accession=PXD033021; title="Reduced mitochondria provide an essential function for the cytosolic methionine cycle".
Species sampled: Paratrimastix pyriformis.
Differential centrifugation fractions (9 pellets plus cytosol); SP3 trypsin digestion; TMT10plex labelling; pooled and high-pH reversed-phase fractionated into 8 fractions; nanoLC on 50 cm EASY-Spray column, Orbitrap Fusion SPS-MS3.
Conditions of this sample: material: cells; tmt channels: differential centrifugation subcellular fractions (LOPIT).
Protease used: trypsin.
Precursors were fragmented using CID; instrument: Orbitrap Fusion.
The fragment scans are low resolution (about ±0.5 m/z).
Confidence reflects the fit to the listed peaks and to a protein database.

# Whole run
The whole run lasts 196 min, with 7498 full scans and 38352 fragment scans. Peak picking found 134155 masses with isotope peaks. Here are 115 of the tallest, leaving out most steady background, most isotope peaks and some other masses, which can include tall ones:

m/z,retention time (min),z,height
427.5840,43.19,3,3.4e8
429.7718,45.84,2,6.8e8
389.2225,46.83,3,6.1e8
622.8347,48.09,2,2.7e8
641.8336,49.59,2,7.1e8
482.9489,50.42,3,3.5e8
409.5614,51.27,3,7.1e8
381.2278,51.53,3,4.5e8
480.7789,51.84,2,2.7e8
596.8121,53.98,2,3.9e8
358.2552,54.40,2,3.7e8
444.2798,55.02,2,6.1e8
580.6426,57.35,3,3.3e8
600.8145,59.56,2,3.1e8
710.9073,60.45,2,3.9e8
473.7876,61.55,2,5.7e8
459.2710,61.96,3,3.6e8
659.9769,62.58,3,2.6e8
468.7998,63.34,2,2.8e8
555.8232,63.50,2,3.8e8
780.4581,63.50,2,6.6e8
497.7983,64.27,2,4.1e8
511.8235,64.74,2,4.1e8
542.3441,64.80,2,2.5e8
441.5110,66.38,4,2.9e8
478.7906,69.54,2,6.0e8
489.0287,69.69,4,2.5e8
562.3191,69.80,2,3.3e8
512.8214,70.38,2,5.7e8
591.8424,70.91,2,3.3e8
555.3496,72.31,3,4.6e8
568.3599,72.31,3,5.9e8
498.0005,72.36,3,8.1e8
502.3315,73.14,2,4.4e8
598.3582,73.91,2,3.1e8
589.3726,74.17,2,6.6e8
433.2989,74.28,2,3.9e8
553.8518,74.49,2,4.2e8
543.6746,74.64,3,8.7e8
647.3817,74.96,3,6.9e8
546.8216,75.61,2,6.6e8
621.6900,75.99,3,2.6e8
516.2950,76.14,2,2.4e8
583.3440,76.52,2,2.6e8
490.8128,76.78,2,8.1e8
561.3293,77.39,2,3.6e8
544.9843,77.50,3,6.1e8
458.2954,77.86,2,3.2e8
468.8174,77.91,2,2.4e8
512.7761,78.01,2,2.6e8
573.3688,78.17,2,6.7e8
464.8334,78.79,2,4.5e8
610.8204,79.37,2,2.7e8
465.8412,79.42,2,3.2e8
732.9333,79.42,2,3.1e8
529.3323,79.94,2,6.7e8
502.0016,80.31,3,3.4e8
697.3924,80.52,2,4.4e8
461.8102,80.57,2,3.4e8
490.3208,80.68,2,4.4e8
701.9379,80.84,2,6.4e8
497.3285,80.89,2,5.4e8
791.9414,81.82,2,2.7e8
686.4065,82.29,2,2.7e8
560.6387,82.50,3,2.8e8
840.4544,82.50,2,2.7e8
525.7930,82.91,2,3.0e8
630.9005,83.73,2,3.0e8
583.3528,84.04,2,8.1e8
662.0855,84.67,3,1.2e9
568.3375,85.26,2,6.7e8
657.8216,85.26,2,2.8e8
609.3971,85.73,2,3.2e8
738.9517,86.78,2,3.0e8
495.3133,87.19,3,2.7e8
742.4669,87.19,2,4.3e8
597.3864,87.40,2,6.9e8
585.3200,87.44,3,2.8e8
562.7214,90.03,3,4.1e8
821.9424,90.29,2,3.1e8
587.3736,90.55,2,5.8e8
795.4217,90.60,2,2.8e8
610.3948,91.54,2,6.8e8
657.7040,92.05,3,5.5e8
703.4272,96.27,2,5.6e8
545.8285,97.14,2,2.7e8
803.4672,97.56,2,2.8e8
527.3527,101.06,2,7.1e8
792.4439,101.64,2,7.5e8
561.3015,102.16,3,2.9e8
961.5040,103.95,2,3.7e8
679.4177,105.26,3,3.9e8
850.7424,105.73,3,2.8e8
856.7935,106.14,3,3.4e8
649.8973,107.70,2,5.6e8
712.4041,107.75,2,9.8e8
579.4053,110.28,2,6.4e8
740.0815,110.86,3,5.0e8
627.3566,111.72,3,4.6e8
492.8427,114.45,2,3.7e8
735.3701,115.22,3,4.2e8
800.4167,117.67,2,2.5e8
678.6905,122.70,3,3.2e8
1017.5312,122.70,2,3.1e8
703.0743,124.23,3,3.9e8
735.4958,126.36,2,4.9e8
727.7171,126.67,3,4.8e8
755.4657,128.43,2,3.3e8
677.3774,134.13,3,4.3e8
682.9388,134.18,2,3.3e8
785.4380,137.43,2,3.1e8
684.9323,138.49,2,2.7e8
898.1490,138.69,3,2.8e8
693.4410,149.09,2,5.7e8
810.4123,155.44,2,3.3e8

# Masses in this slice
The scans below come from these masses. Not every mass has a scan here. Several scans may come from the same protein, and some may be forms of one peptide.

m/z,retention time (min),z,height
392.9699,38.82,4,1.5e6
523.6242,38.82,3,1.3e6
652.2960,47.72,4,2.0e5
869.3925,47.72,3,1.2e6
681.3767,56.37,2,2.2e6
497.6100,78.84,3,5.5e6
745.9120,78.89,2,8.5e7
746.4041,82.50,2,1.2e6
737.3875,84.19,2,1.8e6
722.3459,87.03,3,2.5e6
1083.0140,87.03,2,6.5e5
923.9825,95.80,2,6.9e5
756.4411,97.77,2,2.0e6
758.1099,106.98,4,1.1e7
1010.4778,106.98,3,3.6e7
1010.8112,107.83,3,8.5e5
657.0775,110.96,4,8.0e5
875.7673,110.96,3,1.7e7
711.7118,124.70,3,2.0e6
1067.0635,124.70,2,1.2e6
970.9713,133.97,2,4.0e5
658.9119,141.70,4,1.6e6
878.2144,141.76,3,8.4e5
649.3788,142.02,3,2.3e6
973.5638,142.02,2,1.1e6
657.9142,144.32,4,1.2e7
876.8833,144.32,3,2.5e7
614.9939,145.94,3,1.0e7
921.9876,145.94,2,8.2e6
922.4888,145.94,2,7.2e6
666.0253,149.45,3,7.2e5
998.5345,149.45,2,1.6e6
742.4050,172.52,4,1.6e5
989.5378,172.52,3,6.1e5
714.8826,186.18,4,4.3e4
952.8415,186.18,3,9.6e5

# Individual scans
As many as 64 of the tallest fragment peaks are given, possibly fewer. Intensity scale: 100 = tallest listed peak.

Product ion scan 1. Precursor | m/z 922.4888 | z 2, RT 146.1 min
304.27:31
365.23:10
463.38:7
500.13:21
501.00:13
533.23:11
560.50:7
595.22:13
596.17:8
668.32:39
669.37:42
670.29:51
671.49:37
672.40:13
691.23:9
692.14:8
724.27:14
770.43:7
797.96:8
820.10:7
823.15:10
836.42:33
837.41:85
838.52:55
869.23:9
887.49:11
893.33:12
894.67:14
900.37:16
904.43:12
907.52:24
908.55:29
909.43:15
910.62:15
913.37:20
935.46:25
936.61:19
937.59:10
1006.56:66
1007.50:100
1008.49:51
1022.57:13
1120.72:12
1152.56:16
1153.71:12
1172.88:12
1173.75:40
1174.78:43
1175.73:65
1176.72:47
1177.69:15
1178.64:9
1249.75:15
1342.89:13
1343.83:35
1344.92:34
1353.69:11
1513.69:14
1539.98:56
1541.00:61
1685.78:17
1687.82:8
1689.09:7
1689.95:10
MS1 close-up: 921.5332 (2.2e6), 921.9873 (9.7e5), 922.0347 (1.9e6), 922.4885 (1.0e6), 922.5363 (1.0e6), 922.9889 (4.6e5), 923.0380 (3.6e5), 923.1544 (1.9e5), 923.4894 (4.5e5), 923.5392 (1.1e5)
Proposed peptide: (+229.16)-TC(+57.02)TVMALLEYSGIR selected as M+1
Match confidence: 55%
Peak labels:
mz,ion
463.38,a2
595.22,y5
691.23,b4
724.27,y6
837.41,y7
838.52,y7 M+1
893.33,b6
1006.56,b7
1152.56,y10
1153.71,y10 M+1

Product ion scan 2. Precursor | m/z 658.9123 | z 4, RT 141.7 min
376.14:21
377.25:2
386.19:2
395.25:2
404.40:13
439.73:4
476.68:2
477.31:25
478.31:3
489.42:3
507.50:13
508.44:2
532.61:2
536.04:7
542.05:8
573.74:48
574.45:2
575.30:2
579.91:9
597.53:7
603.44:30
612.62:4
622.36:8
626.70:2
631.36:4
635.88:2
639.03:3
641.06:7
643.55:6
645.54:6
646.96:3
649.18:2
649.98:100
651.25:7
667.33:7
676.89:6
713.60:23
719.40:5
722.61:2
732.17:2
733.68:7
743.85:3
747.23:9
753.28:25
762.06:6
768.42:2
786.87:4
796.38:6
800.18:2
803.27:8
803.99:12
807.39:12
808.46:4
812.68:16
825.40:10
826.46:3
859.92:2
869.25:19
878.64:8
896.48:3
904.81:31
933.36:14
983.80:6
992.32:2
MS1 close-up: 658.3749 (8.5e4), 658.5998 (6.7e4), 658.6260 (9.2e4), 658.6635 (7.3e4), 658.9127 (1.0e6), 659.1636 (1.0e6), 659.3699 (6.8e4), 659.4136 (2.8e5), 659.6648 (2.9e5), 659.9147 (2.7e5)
Proposed peptide: (+229.16)-LTVIK(+229.16)PIELGTLAGTW(+3.99)TK(+229.16)
Match confidence: 90%
Peak labels:
mz,ion
376.14,y1
377.25,y1 M+1
477.31,y2
478.31,y2 M+1
507.50,b5^2
641.06,y10^2
667.33,y3
768.42,y4
803.99,b11-NH3^2 or b11-H2O^2
807.39,y5-H2O
812.68,b11^2
825.40,y5
826.46,y5 M+1
869.25,b12^2
896.48,y6
904.81,b13^2
933.36,b14^2

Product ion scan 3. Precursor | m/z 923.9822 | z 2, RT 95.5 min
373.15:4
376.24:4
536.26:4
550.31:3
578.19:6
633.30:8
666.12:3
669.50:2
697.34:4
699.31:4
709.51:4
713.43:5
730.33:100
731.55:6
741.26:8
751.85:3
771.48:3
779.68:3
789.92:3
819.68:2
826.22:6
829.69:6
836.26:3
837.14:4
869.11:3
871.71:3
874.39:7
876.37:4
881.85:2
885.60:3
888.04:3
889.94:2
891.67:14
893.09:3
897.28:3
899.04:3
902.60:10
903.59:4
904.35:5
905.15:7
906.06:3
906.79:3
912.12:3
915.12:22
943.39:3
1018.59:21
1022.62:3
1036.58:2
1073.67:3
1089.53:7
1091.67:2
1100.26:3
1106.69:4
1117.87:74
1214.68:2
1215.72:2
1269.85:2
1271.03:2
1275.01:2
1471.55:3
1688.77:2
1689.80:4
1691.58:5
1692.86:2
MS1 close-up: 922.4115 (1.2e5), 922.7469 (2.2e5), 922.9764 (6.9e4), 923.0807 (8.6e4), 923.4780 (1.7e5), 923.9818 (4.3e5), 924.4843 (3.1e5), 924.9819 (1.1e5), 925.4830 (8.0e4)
Proposed peptide: (+229.16)-SFNYYNVPPC(+57.02)K(+229.16)
Match confidence: 99%
Peak labels:
mz,ion
376.24,y1
536.26,y2
550.31,a3
578.19,b3
633.30,y3
730.33,y4
741.26,b4
876.37,a5
904.35,b5
915.12,p-H2O^2
943.39,y6
1018.59,b6
1106.69,y7
1117.87,b7
1214.68,b8
1471.55,b10

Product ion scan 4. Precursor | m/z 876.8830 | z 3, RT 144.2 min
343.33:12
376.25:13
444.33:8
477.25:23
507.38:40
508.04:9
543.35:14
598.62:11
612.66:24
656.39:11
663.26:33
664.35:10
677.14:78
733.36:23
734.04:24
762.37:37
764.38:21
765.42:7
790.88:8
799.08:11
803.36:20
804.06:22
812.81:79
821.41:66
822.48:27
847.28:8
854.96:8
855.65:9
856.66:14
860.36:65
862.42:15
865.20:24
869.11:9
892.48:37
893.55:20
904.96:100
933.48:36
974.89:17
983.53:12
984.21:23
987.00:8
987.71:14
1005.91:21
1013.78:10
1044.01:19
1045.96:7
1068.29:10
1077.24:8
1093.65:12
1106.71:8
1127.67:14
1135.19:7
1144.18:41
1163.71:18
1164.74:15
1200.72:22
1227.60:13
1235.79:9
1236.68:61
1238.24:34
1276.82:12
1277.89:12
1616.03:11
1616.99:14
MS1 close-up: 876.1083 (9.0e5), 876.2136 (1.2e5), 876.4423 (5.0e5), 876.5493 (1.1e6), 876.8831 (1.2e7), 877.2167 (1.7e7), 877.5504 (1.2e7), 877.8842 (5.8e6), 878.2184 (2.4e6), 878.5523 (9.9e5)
Against scan 2, the neutral mass is about 3.99 Da lighter. Recurring here: that scan's b5^2, b11^2, b12^2, b13^2, b14^2, y1 and y2. Shifted by that mass: that scan's y3 to 663.26, y4 to 764.38, y5 to 821.41, y6 to 892.48.
Proposed peptide: (+229.16)-LTVIK(+229.16)PIELGTLAGTWTK(+229.16)
Match confidence: 99%
Peak labels:
mz,ion
343.33,b1
376.25,y1
444.33,b2
477.25,y2
507.38,b5^2
543.35,b3
612.66,b7^2
656.39,b4
663.26,y3
664.35,y3 M+1
677.14,b8^2
733.36,b9^2
762.37,b10^2
764.38,y4
765.42,y4 M+1
803.36,y5-H2O or b11-H2O^2
812.81,b11^2
821.41,y5
822.48,y5 M+1
869.11,b12^2
892.48,y6
893.55,y6 M+1
904.96,b13^2
933.48,b14^2
983.53,b15^2
987.00,y14^2
1013.78,b5
1044.01,y15^2
1093.65,b6-NH3 or y16^2
1106.71,y8
1127.67,b17^2
1144.18,y17^2
1163.71,y9
1164.74,y9 M+1
1276.82,y10
1277.89,y10 M+1

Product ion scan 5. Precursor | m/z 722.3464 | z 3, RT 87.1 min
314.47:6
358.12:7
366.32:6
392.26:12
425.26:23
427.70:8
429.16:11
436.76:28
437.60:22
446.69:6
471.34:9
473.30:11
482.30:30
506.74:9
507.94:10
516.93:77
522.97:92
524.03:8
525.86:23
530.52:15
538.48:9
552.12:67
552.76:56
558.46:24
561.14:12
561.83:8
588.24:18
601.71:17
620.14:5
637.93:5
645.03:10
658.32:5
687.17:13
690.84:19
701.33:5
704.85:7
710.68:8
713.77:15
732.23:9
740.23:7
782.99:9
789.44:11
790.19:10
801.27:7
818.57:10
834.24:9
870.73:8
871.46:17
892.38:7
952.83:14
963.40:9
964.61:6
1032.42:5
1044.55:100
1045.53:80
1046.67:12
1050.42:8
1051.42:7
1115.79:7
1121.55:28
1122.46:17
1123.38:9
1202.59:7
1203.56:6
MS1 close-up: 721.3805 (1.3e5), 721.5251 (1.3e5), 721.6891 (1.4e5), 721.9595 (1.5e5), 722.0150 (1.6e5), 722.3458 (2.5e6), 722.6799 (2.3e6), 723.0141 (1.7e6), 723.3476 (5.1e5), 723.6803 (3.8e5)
Proposed peptide: (+229.16)-AQSESC(+57.02)ASAPLM(+15.99)VYYSR
Match confidence: 99%
Peak labels:
mz,ion
425.26,y3
429.16,b2
446.69,b6^2
516.93,b8-H2O^2
522.97,y8^2
525.86,b8^2
552.12,b9-H2O^2
558.46,y9^2
561.14,b9^2
588.24,y4
601.71,y10^2
789.44,b13^2
892.38,b6
963.40,b7
1032.42,b8-H2O
1044.55,y8
1045.53,y8 M+1
1050.42,b8
1051.42,b8 M+1
1121.55,b9
1122.46,b9 M+1
1202.59,y10
1203.56,y10 M+1

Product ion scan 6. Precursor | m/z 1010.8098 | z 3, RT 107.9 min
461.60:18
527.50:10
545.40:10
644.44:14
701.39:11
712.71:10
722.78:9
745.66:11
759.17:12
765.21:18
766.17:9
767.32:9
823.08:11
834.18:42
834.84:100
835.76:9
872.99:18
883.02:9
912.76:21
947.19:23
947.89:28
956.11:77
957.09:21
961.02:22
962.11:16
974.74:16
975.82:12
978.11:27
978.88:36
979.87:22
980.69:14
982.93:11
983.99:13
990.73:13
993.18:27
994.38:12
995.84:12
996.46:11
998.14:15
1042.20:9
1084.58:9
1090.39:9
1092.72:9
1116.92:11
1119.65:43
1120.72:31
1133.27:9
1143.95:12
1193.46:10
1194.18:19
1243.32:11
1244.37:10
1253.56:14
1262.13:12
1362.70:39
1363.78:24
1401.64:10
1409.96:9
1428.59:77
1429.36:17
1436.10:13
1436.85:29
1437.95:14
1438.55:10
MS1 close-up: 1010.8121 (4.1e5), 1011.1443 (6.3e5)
Proposed peptide: (+229.16)-TLTVTTTGDQDYSFYGERPC(+57.02)AFDR selected as M+1
Match confidence: 80%
Other candidates: (+229.16)-TLTVTTTGDQ(+0.98)DYSFYGERPC(+57.02)AFDR, 5%
Either deamidation, or the instrument picked a heavier isotope.
Peak labels (top candidate):
mz,ion
545.40,b3
644.44,b4
745.66,b5
765.21,y6
766.17,y6 M+1
834.84,y13^2
956.11,y15^2
990.73,b16^2
1042.20,y17^2
1092.72,y18^2
1119.65,b9
1120.72,b9 M+1
1133.27,b18^2
1193.46,y20^2
1243.32,y21^2
1362.70,b11
1363.78,b11 M+1
1428.59,b23^2

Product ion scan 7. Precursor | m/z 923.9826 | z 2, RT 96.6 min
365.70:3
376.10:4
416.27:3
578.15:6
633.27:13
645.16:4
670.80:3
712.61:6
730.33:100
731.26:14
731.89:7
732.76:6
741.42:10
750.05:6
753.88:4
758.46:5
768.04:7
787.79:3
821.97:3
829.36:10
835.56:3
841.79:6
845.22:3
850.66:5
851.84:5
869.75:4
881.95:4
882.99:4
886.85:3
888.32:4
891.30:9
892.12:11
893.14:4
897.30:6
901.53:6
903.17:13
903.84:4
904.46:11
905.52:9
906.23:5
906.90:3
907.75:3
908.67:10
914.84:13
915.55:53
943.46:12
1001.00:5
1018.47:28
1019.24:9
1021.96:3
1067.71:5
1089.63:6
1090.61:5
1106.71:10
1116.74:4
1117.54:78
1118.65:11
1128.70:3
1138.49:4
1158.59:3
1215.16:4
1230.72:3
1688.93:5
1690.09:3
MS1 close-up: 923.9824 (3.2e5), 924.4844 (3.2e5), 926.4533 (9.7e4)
The same precursor as scan 3. Recurring here: that scan's b5, b6, b7, y1, y3, y4, y6 and y7.
Proposed peptide: (+229.16)-SFNYYNVPPC(+57.02)K(+229.16)
Match confidence: 99%
Peak labels:
mz,ion
376.10,y1
578.15,b3
633.27,y3
730.33,y4
731.26,y4 M+1
741.42,b4
829.36,y5
904.46,b5
914.84,p-H2O^2
943.46,y6
1018.47,b6
1106.71,y7
1117.54,b7
1118.65,b7 M+1

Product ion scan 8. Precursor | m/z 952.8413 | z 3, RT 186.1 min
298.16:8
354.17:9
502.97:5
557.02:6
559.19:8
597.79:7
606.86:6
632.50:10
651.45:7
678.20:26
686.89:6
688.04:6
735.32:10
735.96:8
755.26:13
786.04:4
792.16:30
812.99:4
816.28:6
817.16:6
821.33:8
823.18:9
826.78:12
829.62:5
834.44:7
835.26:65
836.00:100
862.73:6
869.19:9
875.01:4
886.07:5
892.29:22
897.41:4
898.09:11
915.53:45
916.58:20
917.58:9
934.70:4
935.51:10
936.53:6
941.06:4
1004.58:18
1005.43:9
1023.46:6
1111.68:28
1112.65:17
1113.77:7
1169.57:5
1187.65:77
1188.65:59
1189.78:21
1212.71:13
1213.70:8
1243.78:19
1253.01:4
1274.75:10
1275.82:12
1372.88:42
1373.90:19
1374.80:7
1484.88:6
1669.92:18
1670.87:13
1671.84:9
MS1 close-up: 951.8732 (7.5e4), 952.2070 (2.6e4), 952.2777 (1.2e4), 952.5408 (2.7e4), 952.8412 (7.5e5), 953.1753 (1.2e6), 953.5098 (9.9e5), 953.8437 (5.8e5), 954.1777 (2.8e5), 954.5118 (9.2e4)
Proposed peptide: (+229.16)-VWLDTAPVTC(+57.02)PLSPPSAPIATVTSF
Match confidence: 90%
Peak labels:
mz,ion
354.17,y3
606.86,b9^2
686.89,b10^2
792.16,b12^2
875.01,b14-H2O^2
915.53,b6
916.58,b6 M+1
1111.68,b8
1112.65,b8 M+1
1169.57,y12-H2O
1187.65,y12
1188.65,y12 M+1
1212.71,b9
1213.70,b9 M+1
1274.75,y13
1372.88,b10
1373.90,b10 M+1
1484.88,y15
1669.92,b13
1670.87,b13 M+1

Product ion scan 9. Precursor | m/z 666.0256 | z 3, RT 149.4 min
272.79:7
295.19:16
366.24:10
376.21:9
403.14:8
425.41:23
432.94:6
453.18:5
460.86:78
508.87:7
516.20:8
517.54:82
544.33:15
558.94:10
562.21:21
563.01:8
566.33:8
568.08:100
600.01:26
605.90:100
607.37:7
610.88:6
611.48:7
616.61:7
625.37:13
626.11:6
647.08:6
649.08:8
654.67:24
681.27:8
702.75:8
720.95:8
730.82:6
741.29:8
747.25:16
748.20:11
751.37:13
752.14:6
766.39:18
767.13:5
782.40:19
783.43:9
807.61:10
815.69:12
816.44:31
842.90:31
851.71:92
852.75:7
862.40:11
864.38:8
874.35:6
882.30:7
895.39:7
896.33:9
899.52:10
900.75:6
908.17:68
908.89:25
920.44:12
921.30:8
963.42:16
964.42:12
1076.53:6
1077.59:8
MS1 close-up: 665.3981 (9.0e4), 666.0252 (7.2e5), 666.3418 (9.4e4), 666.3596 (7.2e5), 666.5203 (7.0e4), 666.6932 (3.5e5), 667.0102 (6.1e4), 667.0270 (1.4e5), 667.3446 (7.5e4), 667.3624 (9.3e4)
Proposed peptide: (+229.16)-TYLNQALTDPNAVALY
Match confidence: 90%
Peak labels:
mz,ion
295.19,y2
366.24,y3
460.86,b6^2
517.54,b7^2
558.94,b8-H2O^2
568.08,b8^2
607.37,b3
625.37,b9^2
730.82,b11^2
747.25,y7
766.39,b12^2
851.71,b14^2
862.40,y8
908.17,b15^2
920.44,b6
921.30,b6 M+1
963.42,y9
964.42,y9 M+1
1076.53,y10

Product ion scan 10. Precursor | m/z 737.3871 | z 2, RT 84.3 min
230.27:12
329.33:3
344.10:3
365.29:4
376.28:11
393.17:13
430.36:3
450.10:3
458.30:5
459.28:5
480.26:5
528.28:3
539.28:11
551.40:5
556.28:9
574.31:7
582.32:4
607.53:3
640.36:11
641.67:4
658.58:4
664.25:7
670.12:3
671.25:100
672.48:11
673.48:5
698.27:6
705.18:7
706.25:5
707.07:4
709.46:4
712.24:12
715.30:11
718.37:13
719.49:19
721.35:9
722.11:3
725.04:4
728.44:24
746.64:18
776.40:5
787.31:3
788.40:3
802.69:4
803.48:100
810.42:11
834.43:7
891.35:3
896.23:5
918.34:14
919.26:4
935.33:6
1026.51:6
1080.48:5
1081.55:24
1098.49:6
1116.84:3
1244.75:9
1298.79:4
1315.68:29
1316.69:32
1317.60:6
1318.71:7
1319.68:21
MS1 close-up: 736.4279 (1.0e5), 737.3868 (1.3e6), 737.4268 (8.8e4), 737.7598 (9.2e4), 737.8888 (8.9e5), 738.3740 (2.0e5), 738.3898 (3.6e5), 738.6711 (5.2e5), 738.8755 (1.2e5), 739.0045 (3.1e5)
Proposed peptide: (+229.16)-YYDYTYK(+229.16)
Match confidence: 99%
Peak labels:
mz,ion
365.29,a1
376.28,y1
393.17,b1
528.28,a2
539.28,y2
556.28,b2
640.36,y3
671.25,b3
728.44,p-H2O^2
803.48,y4
834.43,b4
918.34,y5 or b5-NH3
935.33,b5
1080.48,b6-H2O
1081.55,y6
1098.49,b6

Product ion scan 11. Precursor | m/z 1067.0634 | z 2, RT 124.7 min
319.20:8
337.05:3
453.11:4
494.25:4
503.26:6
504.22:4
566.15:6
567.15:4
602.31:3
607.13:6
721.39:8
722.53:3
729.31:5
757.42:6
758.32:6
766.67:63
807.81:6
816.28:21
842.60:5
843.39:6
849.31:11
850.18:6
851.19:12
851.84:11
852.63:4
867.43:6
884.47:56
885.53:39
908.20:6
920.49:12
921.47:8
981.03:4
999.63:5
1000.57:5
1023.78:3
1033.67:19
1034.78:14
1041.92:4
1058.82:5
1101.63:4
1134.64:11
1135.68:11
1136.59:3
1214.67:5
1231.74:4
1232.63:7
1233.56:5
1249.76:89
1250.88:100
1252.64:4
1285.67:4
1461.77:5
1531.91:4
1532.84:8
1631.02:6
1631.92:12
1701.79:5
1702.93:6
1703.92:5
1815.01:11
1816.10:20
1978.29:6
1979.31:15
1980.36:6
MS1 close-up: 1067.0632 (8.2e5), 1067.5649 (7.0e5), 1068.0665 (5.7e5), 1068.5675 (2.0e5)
Relative to scan 9, this peptide measures about 137.06 Da heavier. The peaks in common include that scan's b6. Moved by the same mass: scan 9's y3 to 503.26 (y4 here), y7 to 884.47 (y8 here), y8 to 999.63 (y9 here).
Proposed peptide: (+229.16)-TYLNQALTDPNAVALYH
Match confidence: 99%
Peak labels:
mz,ion
319.20,y2
494.25,b2
503.26,y4
602.31,y5
721.39,b4
722.53,b4 M+1
849.31,b5
850.18,b5 M+1
867.43,y8-NH3
884.47,y8
885.53,y8 M+1
920.49,b6
921.47,b6 M+1
999.63,y9
1033.67,b7
1034.78,b7 M+1
1134.64,b8
1231.74,b9-H2O
1232.63,b9-NH3
1233.56,b9-NH3 M+1
1249.76,b9
1531.91,b12
1701.79,b14
1702.93,b14 M+1
1815.01,b15

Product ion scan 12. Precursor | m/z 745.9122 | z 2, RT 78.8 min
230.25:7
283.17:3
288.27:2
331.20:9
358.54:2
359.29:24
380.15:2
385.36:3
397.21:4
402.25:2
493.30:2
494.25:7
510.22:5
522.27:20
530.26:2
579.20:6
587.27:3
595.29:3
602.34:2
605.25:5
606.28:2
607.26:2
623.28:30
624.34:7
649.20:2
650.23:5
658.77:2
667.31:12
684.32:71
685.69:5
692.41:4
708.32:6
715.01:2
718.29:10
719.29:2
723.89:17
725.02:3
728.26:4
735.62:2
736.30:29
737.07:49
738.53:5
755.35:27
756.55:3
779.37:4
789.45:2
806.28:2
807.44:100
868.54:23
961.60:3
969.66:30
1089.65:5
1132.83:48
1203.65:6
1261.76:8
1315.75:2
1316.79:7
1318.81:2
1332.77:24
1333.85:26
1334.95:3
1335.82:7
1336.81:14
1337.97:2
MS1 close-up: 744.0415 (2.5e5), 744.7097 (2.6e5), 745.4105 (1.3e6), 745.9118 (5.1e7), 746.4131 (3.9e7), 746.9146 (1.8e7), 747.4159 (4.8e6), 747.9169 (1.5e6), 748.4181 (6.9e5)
Proposed peptide: (+229.16)-EYTLAPGQNLR
Match confidence: 99%
Peak labels:
mz,ion
288.27,y2
331.20,a1
359.29,b1
385.36,y3-NH3
402.25,y3
494.25,a2
522.27,b2
530.26,y4
587.27,y5
595.29,a3
605.25,b3-H2O
606.28,b3-H2O M+1
623.28,b3
624.34,b3 M+1
667.31,y6-NH3
684.32,y6
708.32,a4
718.29,b4-H2O
719.29,b4-H2O M+1
736.30,b4
737.07,p-H2O^2
738.53,y7-NH3
755.35,y7
779.37,a5
789.45,b5-H2O
807.44,b5
868.54,y8
961.60,b7
969.66,y9
1089.65,b8
1132.83,y10
1203.65,b9
1316.79,b10

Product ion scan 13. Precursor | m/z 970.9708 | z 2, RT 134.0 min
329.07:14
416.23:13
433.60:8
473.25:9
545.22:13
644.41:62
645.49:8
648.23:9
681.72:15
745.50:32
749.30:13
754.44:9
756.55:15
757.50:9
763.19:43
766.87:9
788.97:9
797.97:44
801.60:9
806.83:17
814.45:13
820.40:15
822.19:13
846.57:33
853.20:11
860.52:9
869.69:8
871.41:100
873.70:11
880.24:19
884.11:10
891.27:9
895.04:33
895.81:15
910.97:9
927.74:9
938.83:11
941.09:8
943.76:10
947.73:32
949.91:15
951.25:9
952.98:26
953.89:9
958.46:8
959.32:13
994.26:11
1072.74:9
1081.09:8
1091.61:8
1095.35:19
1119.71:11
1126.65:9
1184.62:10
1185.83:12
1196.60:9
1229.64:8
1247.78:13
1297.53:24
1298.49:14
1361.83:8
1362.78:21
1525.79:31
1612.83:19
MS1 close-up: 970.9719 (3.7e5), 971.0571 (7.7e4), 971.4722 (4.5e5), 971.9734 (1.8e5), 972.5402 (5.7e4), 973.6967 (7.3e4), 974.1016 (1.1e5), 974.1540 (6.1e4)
Proposed peptide: (+229.16)-TLTVTTTGDQDYSFY
Match confidence: 99%
Peak labels:
mz,ion
329.07,y2
416.23,y3 or a2
545.22,b3
644.41,b4
645.49,b4 M+1
745.50,b5
822.19,y6
846.57,b6
947.73,b7
994.26,y8
1091.61,a9
1095.35,y9
1119.71,b9
1196.60,y10
1229.64,b10-H2O
1247.78,b10
1297.53,y11
1298.49,y11 M+1
1362.78,b11
1525.79,b12
1612.83,b13

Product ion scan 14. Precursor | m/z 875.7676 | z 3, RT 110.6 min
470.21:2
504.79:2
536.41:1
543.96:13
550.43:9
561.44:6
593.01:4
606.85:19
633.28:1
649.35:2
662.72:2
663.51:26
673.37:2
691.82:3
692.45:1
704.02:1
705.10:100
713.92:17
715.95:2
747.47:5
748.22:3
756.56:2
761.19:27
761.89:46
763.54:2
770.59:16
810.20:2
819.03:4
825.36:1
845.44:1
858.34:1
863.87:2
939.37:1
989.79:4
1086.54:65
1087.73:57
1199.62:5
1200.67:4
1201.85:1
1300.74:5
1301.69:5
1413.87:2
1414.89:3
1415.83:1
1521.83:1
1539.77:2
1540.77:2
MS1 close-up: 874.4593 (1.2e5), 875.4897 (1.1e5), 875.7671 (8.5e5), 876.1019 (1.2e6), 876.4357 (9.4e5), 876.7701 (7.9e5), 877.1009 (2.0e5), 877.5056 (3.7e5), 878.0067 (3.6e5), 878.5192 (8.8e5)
Proposed peptide: (+229.16)-AAGEDHEC(+57.02)ILTLPPC(+57.02)VIEESR
Match confidence: 99%
Peak labels:
mz,ion
543.96,y9^2
550.43,b8^2
606.85,b9^2
663.51,b10^2
705.10,b11-H2O^2
713.92,b11^2
761.19,b12-H2O^2
770.59,b12^2
819.03,b13^2
1086.54,y9
1199.62,y10
1200.67,y10 M+1
1300.74,y11
1301.69,y11 M+1
1413.87,y12
1539.77,b12
1540.77,b12 M+1

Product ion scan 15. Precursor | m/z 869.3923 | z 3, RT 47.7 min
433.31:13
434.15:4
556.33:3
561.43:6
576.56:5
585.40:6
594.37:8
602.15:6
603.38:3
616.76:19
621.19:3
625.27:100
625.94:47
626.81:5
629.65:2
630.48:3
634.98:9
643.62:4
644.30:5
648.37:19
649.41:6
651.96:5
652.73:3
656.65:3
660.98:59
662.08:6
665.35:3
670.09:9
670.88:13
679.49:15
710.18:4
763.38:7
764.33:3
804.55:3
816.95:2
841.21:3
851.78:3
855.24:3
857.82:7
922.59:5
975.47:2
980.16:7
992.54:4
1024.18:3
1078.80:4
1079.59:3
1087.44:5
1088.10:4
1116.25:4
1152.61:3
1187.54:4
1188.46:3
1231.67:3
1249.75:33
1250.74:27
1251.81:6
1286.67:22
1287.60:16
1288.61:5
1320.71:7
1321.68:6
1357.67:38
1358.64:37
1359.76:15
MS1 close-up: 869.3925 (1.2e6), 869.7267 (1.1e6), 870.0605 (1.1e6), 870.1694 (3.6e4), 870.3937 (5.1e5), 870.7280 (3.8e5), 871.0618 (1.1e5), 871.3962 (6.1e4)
Proposed peptide: TGQEHC(+57.02)QGTGMVAPC(+57.02)QTDSQGK(+229.16)
Match confidence: 99%
Peak labels:
mz,ion
433.31,y2
434.15,y2 M+1
561.43,y3
594.37,b11^2
625.27,y9^2
630.48,y4-H2O
634.98,b12-H2O^2
648.37,y4
649.41,y4 M+1
660.98,y10^2
679.49,b13^2
763.38,y5
764.33,y5 M+1
804.55,y13^2
922.59,b17^2
980.16,b18^2
992.54,y7
1116.25,b21^2
1152.61,y8
1187.54,b11
1188.46,b11 M+1
1231.67,y9-H2O
1249.75,y9
1250.74,y9 M+1
1286.67,b12
1287.60,b12 M+1
1320.71,y10
1321.68,y10 M+1
1357.67,b13
1358.64,b13 M+1

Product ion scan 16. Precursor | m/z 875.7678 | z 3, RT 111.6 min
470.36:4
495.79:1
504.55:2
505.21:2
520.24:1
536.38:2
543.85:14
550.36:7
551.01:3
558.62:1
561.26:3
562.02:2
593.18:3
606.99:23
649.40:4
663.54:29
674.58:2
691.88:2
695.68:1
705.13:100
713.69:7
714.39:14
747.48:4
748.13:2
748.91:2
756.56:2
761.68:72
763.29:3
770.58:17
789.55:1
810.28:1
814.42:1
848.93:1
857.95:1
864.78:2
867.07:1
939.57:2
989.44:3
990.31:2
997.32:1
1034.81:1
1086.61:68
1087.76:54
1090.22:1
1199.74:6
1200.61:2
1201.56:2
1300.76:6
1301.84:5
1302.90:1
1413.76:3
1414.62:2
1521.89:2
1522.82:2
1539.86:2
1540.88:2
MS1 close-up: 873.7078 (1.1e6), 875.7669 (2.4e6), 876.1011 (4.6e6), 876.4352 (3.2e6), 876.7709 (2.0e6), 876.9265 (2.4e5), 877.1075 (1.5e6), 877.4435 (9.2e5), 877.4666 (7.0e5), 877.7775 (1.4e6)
The same precursor as scan 14. The peaks in common include that scan's b10^2, b12, b12^2, y9, y9^2, y10, y11 and y12.
Proposed peptide: (+229.16)-AAGEDHEC(+57.02)ILTLPPC(+57.02)VIEESR
Match confidence: 99%
Peak labels:
mz,ion
470.36,b7^2
543.85,y9^2
550.36,b8^2
606.99,b9^2
663.54,b10^2
705.13,b11-H2O^2
761.68,b12-H2O^2
770.58,b12^2
989.44,y8
990.31,y8 M+1
1086.61,y9
1087.76,y9 M+1
1199.74,y10
1200.61,y10 M+1
1300.76,y11
1301.84,y11 M+1
1413.76,y12
1414.62,y12 M+1
1539.86,b12
1540.88,b12 M+1

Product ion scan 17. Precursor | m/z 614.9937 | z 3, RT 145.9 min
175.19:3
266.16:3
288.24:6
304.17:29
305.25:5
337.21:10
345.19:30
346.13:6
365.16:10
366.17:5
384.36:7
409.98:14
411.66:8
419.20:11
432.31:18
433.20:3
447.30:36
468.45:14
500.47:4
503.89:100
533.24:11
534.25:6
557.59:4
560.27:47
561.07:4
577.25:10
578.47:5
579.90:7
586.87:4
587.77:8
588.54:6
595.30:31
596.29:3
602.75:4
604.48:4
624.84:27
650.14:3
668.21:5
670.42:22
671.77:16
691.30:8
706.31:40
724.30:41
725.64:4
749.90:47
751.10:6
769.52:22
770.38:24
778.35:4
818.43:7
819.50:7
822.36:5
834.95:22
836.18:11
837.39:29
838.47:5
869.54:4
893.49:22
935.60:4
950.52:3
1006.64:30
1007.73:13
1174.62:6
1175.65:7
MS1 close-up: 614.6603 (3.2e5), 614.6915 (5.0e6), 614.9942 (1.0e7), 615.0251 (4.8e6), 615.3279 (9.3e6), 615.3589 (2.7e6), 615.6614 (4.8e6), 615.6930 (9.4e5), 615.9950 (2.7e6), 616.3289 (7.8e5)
Proposed peptide: (+229.16)-TC(+57.02)TVMALLEYSGIR
Match confidence: 99%
Peak labels:
mz,ion
175.19,y1
288.24,y2
345.19,y3
411.66,b5^2
419.20,y7^2
432.31,y4
433.20,y4 M+1
447.30,b6^2
503.89,b7^2
560.27,b8^2
577.25,y5-H2O or y10^2
595.30,y5
596.29,y5 M+1
624.84,b9^2
691.30,b4
706.31,b10^2
724.30,y6
749.90,b11^2
769.52,b12-H2O^2
778.35,b12^2
822.36,b5
834.95,b13^2
837.39,y7
838.47,y7 M+1
893.49,b6
950.52,y8
1006.64,b7
1007.73,b7 M+1

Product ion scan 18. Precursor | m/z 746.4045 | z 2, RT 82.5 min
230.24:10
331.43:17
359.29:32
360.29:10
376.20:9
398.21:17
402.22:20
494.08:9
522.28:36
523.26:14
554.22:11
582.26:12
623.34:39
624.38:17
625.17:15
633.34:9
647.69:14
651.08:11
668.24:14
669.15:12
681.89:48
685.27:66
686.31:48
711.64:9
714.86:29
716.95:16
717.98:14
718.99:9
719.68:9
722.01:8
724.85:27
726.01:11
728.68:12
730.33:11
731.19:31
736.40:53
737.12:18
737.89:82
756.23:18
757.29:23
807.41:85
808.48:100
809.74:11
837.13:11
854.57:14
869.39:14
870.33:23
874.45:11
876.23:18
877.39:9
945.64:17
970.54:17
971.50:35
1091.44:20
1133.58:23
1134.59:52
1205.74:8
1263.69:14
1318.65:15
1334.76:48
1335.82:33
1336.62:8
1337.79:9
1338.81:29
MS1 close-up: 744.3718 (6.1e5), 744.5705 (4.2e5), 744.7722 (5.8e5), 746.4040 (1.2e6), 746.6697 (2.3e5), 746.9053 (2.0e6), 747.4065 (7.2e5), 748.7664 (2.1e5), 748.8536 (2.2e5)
Relative to scan 12, the neutral mass is about 0.98 Da heavier. Recurring here: scan 12's b1, b2, b3, b4, b5 and y3.
Proposed peptide: (+229.16)-EYTLAPGQ(+0.98)NLR
Match confidence: 95%
Peak labels:
mz,ion
359.29,b1
360.29,b1 M+1
402.22,y3
522.28,b2
523.26,b2 M+1
623.34,b3
624.38,b3 M+1
685.27,y6
736.40,b4
807.41,b5
869.39,y8
970.54,y9
1133.58,y10

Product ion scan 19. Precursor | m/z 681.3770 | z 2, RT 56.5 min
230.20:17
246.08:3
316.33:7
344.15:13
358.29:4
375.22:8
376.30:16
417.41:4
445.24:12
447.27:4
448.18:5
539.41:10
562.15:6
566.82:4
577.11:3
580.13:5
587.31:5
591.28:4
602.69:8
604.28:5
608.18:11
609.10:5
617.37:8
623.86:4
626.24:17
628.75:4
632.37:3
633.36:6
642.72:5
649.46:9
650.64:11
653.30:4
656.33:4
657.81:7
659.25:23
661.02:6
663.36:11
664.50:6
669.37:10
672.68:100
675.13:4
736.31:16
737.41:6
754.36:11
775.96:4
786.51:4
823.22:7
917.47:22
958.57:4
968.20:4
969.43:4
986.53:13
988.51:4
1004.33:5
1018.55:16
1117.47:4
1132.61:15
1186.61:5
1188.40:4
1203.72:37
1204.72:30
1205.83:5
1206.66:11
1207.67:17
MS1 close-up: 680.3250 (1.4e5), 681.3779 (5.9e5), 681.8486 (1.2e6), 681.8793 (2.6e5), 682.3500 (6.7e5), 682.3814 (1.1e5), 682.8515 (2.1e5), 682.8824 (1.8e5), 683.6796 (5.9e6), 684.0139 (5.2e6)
Proposed peptide: (+229.16)-NTYQSYK(+229.16)
Match confidence: 99%
Peak labels:
mz,ion
316.33,a1
344.15,b1
358.29,y1-H2O
376.30,y1
445.24,b2
539.41,y2
591.28,b3-NH3
608.18,b3
609.10,b3 M+1
626.24,y3
672.68,p-H2O^2
736.31,b4
754.36,y4
917.47,y5
986.53,b6
1018.55,y6

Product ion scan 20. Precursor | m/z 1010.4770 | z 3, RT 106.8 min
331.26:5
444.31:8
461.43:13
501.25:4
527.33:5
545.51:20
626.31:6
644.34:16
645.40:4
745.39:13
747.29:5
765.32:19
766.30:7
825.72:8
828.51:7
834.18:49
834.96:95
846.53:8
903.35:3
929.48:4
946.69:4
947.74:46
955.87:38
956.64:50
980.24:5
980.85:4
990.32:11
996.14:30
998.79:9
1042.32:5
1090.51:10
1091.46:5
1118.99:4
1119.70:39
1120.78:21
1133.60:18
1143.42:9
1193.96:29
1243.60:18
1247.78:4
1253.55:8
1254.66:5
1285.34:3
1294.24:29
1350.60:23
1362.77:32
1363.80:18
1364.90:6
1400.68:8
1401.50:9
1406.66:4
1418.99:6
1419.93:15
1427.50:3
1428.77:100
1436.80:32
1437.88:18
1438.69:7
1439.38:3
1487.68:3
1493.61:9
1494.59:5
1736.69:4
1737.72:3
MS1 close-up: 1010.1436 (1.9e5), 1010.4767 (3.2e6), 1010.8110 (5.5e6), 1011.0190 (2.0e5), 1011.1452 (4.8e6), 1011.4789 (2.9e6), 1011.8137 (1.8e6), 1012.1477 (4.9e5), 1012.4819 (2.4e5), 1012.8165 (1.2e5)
Relative to scan 13, this peptide measures about 1088.48 Da heavier. Shared peaks include that scan's b3, b4, b5, b6, b7, b9, b10 and b11.
Proposed peptide: (+229.16)-TLTVTTTGDQDYSFYGERPC(+57.02)AFDR
Match confidence: 99%
Peak labels:
mz,ion
331.26,b1
444.31,b2
461.43,y7^2
527.33,b3-H2O
545.51,b3
644.34,b4
645.40,b4 M+1
745.39,b5
747.29,y6-H2O
765.32,y6
766.30,y6 M+1
828.51,b6-H2O
834.18,y13^2
846.53,b6
903.35,y7-H2O
929.48,b7-H2O
947.74,b7
955.87,y15^2
990.32,b16^2
1042.32,y17^2
1090.51,y9-NH3
1091.46,y9-NH3 M+1
1119.70,b9
1120.78,b9 M+1
1143.42,y19^2
1193.96,y20^2
1247.78,b10
1350.60,y23^2
1362.77,b11
1363.80,b11 M+1
1400.68,y11-NH3
1487.68,y12-NH3

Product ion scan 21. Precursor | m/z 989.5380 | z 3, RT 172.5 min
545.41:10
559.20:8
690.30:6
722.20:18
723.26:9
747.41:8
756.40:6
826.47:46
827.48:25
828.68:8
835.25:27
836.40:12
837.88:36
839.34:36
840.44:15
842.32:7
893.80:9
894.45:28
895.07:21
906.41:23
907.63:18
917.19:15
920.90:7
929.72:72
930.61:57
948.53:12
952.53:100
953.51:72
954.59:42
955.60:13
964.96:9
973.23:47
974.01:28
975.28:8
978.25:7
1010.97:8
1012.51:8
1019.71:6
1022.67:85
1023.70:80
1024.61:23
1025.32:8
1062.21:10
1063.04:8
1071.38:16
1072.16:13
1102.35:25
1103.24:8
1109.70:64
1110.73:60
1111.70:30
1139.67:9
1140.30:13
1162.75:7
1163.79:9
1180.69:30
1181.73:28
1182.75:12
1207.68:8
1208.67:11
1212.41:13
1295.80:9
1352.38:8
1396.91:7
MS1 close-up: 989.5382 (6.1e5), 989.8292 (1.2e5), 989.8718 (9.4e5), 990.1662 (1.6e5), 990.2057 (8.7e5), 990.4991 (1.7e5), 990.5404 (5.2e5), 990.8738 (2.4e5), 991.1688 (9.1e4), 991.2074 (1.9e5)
Proposed peptide: (+229.16)-IYM(+15.99)SVLPSAGMDYLASPVPALSLGLR
Match confidence: 90%
Peak labels:
mz,ion
545.41,y5
826.47,y8
827.48,y8 M+1
837.88,b13^2
839.34,b5
840.44,b5 M+1
894.45,b14^2
929.72,b15^2
952.53,b6
953.51,b6 M+1
973.23,b16^2
1012.51,b17-H2O^2
1022.67,y10
1062.21,b18-H2O^2
1071.38,b18^2
1109.70,y11
1162.75,y12-H2O
1180.69,y12
1207.68,b9
1396.91,b25^2

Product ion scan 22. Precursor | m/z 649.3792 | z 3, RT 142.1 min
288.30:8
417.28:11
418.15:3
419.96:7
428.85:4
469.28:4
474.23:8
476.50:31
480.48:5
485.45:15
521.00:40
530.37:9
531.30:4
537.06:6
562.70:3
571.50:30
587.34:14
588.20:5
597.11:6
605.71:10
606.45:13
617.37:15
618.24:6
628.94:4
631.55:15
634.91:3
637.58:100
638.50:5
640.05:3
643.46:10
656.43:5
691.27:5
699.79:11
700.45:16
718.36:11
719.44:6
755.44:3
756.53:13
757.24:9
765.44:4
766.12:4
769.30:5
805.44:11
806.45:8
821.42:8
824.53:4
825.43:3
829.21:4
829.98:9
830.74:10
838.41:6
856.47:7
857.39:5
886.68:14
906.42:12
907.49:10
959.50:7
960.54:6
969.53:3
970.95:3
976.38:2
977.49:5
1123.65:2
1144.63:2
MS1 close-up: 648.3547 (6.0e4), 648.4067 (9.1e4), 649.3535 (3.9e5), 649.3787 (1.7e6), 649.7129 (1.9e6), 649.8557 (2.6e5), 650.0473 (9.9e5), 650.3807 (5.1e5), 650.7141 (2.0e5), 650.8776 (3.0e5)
Proposed peptide: (+229.16)-MLLPATLATSTSLEIR
Match confidence: 99%
Peak labels:
mz,ion
288.30,y2
417.28,y3
418.15,y3 M+1
474.23,b2
485.45,b7^2
521.00,b8^2
530.37,y4
531.30,y4 M+1
571.50,b9^2
587.34,b3
588.20,b3 M+1
617.37,y5
618.24,y5 M+1
643.46,p-H2O^3
718.36,y6
719.44,y6 M+1
755.44,b5
756.53,b13-H2O^2
765.44,b13^2
805.44,y7
829.98,b14^2
856.47,b6
886.68,b15^2
906.42,y8
959.50,y9-H2O
969.53,b7
977.49,y9
1123.65,b9-H2O

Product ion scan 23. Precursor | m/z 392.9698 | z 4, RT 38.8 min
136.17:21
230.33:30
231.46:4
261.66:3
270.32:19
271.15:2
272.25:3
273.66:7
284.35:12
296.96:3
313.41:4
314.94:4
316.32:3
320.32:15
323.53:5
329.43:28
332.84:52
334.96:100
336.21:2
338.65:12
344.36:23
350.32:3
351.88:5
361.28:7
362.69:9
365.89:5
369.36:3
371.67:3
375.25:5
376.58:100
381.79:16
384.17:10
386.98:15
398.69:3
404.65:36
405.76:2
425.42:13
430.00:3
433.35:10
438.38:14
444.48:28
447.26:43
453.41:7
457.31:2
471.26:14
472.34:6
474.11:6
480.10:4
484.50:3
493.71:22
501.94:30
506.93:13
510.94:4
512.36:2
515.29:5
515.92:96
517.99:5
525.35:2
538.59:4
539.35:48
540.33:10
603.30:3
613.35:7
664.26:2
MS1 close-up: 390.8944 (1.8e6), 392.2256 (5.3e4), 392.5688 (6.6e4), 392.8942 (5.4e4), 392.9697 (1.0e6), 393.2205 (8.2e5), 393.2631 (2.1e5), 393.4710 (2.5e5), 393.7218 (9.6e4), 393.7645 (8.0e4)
Proposed peptide: (+229.16)-RYDQTHYK(+229.16)
Match confidence: 90%
Peak labels:
mz,ion
136.17,Y immonium
270.32,y2^2
332.84,b3^2
344.36,b6^3
438.38,b5-H2O^2
444.48,y5-H2O^2
447.26,b5^2
453.41,y5^2
506.93,b6-H2O^2
510.94,y6^2
515.92,b6^2
539.35,y2
540.33,y2 M+1
664.26,b3

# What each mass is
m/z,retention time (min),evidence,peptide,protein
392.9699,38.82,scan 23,(+229.16)-RYDQTHYK(+229.16),Tenascin (A0ABQ8UT77)
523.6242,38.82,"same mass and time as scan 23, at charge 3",(+229.16)-RYDQTHYK(+229.16),Tenascin (A0ABQ8UT77)
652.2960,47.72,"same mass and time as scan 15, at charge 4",TGQEHC(+57.02)QGTGMVAPC(+57.02)QTDSQGK(+229.16),Tenascin (A0ABQ8UT77)
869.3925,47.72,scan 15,TGQEHC(+57.02)QGTGMVAPC(+57.02)QTDSQGK(+229.16),Tenascin (A0ABQ8UT77)
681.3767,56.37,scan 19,(+229.16)-NTYQSYK(+229.16),Tenascin (A0ABQ8UT77)
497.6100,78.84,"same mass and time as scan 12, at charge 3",(+229.16)-EYTLAPGQNLR,Tenascin (A0ABQ8UT77)
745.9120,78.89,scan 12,(+229.16)-EYTLAPGQNLR,Tenascin (A0ABQ8UT77)
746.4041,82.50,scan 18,(+229.16)-EYTLAPGQ(+0.98)NLR,Tenascin (A0ABQ8UT77)
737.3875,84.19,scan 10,(+229.16)-YYDYTYK(+229.16),Tenascin (A0ABQ8UT77)
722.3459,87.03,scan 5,(+229.16)-AQSESC(+57.02)ASAPLM(+15.99)VYYSR,Tenascin (A0ABQ8UT77)
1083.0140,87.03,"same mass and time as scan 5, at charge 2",(+229.16)-AQSESC(+57.02)ASAPLM(+15.99)VYYSR,Tenascin (A0ABQ8UT77)
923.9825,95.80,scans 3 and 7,(+229.16)-SFNYYNVPPC(+57.02)K(+229.16),Tenascin (A0ABQ8UT77)
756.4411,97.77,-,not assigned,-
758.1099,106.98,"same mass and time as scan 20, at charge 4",(+229.16)-TLTVTTTGDQDYSFYGERPC(+57.02)AFDR,Tenascin (A0ABQ8UT77)
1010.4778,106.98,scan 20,(+229.16)-TLTVTTTGDQDYSFYGERPC(+57.02)AFDR,Tenascin (A0ABQ8UT77)
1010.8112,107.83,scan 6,(+229.16)-TLTVTTTGDQDYSFYGERPC(+57.02)AFDR selected as M+1 (uncertain),Tenascin (A0ABQ8UT77)
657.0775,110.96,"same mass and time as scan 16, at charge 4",(+229.16)-AAGEDHEC(+57.02)ILTLPPC(+57.02)VIEESR,Tenascin (A0ABQ8UT77)
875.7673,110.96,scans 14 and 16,(+229.16)-AAGEDHEC(+57.02)ILTLPPC(+57.02)VIEESR,Tenascin (A0ABQ8UT77)
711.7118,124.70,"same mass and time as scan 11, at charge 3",(+229.16)-TYLNQALTDPNAVALYH,Tenascin (A0ABQ8UT77)
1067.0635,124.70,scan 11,(+229.16)-TYLNQALTDPNAVALYH,Tenascin (A0ABQ8UT77)
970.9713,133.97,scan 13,(+229.16)-TLTVTTTGDQDYSFY,Tenascin (A0ABQ8UT77)
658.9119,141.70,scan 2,(+229.16)-LTVIK(+229.16)PIELGTLAGTW(+3.99)TK(+229.16),Tenascin (A0ABQ8UT77)
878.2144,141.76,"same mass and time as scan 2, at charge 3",(+229.16)-LTVIK(+229.16)PIELGTLAGTW(+3.99)TK(+229.16),Tenascin (A0ABQ8UT77)
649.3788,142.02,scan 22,(+229.16)-MLLPATLATSTSLEIR,Tenascin (A0ABQ8UT77)
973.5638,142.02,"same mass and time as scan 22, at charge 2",(+229.16)-MLLPATLATSTSLEIR,Tenascin (A0ABQ8UT77)
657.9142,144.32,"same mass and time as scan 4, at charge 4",(+229.16)-LTVIK(+229.16)PIELGTLAGTWTK(+229.16),Tenascin (A0ABQ8UT77)
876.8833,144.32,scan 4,(+229.16)-LTVIK(+229.16)PIELGTLAGTWTK(+229.16),Tenascin (A0ABQ8UT77)
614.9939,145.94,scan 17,(+229.16)-TC(+57.02)TVMALLEYSGIR,Tenascin (A0ABQ8UT77)
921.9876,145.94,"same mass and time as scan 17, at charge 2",(+229.16)-TC(+57.02)TVMALLEYSGIR,Tenascin (A0ABQ8UT77)
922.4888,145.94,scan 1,(+229.16)-TC(+57.02)TVMALLEYSGIR selected as M+1 (uncertain),"Tenascin (A0ABQ8UT77), if the peptide is right"
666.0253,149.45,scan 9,(+229.16)-TYLNQALTDPNAVALY,Tenascin (A0ABQ8UT77)
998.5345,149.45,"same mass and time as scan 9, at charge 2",(+229.16)-TYLNQALTDPNAVALY,Tenascin (A0ABQ8UT77)
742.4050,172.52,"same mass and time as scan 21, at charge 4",(+229.16)-IYM(+15.99)SVLPSAGMDYLASPVPALSLGLR,Tenascin (A0ABQ8UT77)
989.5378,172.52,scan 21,(+229.16)-IYM(+15.99)SVLPSAGMDYLASPVPALSLGLR,Tenascin (A0ABQ8UT77)
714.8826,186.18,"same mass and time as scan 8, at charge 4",(+229.16)-VWLDTAPVTC(+57.02)PLSPPSAPIATVTSF,Tenascin (A0ABQ8UT77)
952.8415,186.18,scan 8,(+229.16)-VWLDTAPVTC(+57.02)PLSPPSAPIATVTSF,Tenascin (A0ABQ8UT77)

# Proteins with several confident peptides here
- Scans 2, 3, 4, 5, 6, 7, 8, 9, 10, 11, 12, 13, 14, 15, 16, 17, 18, 19, 20, 21, 22 and 23: 17 peptides of Tenascin (PAPYR_951, A0ABQ8UT77). These scans cover residues 786-793, 952-985, 1106-1126, 1291-1308, 1354-1375, 1787-1793, 1858-1883, 1902-1934, 2045-2051, 2073-2089, 2163-2173, 2260-2273 and 2313-2336 of its 3574 residues. Scan 1 may belong here too.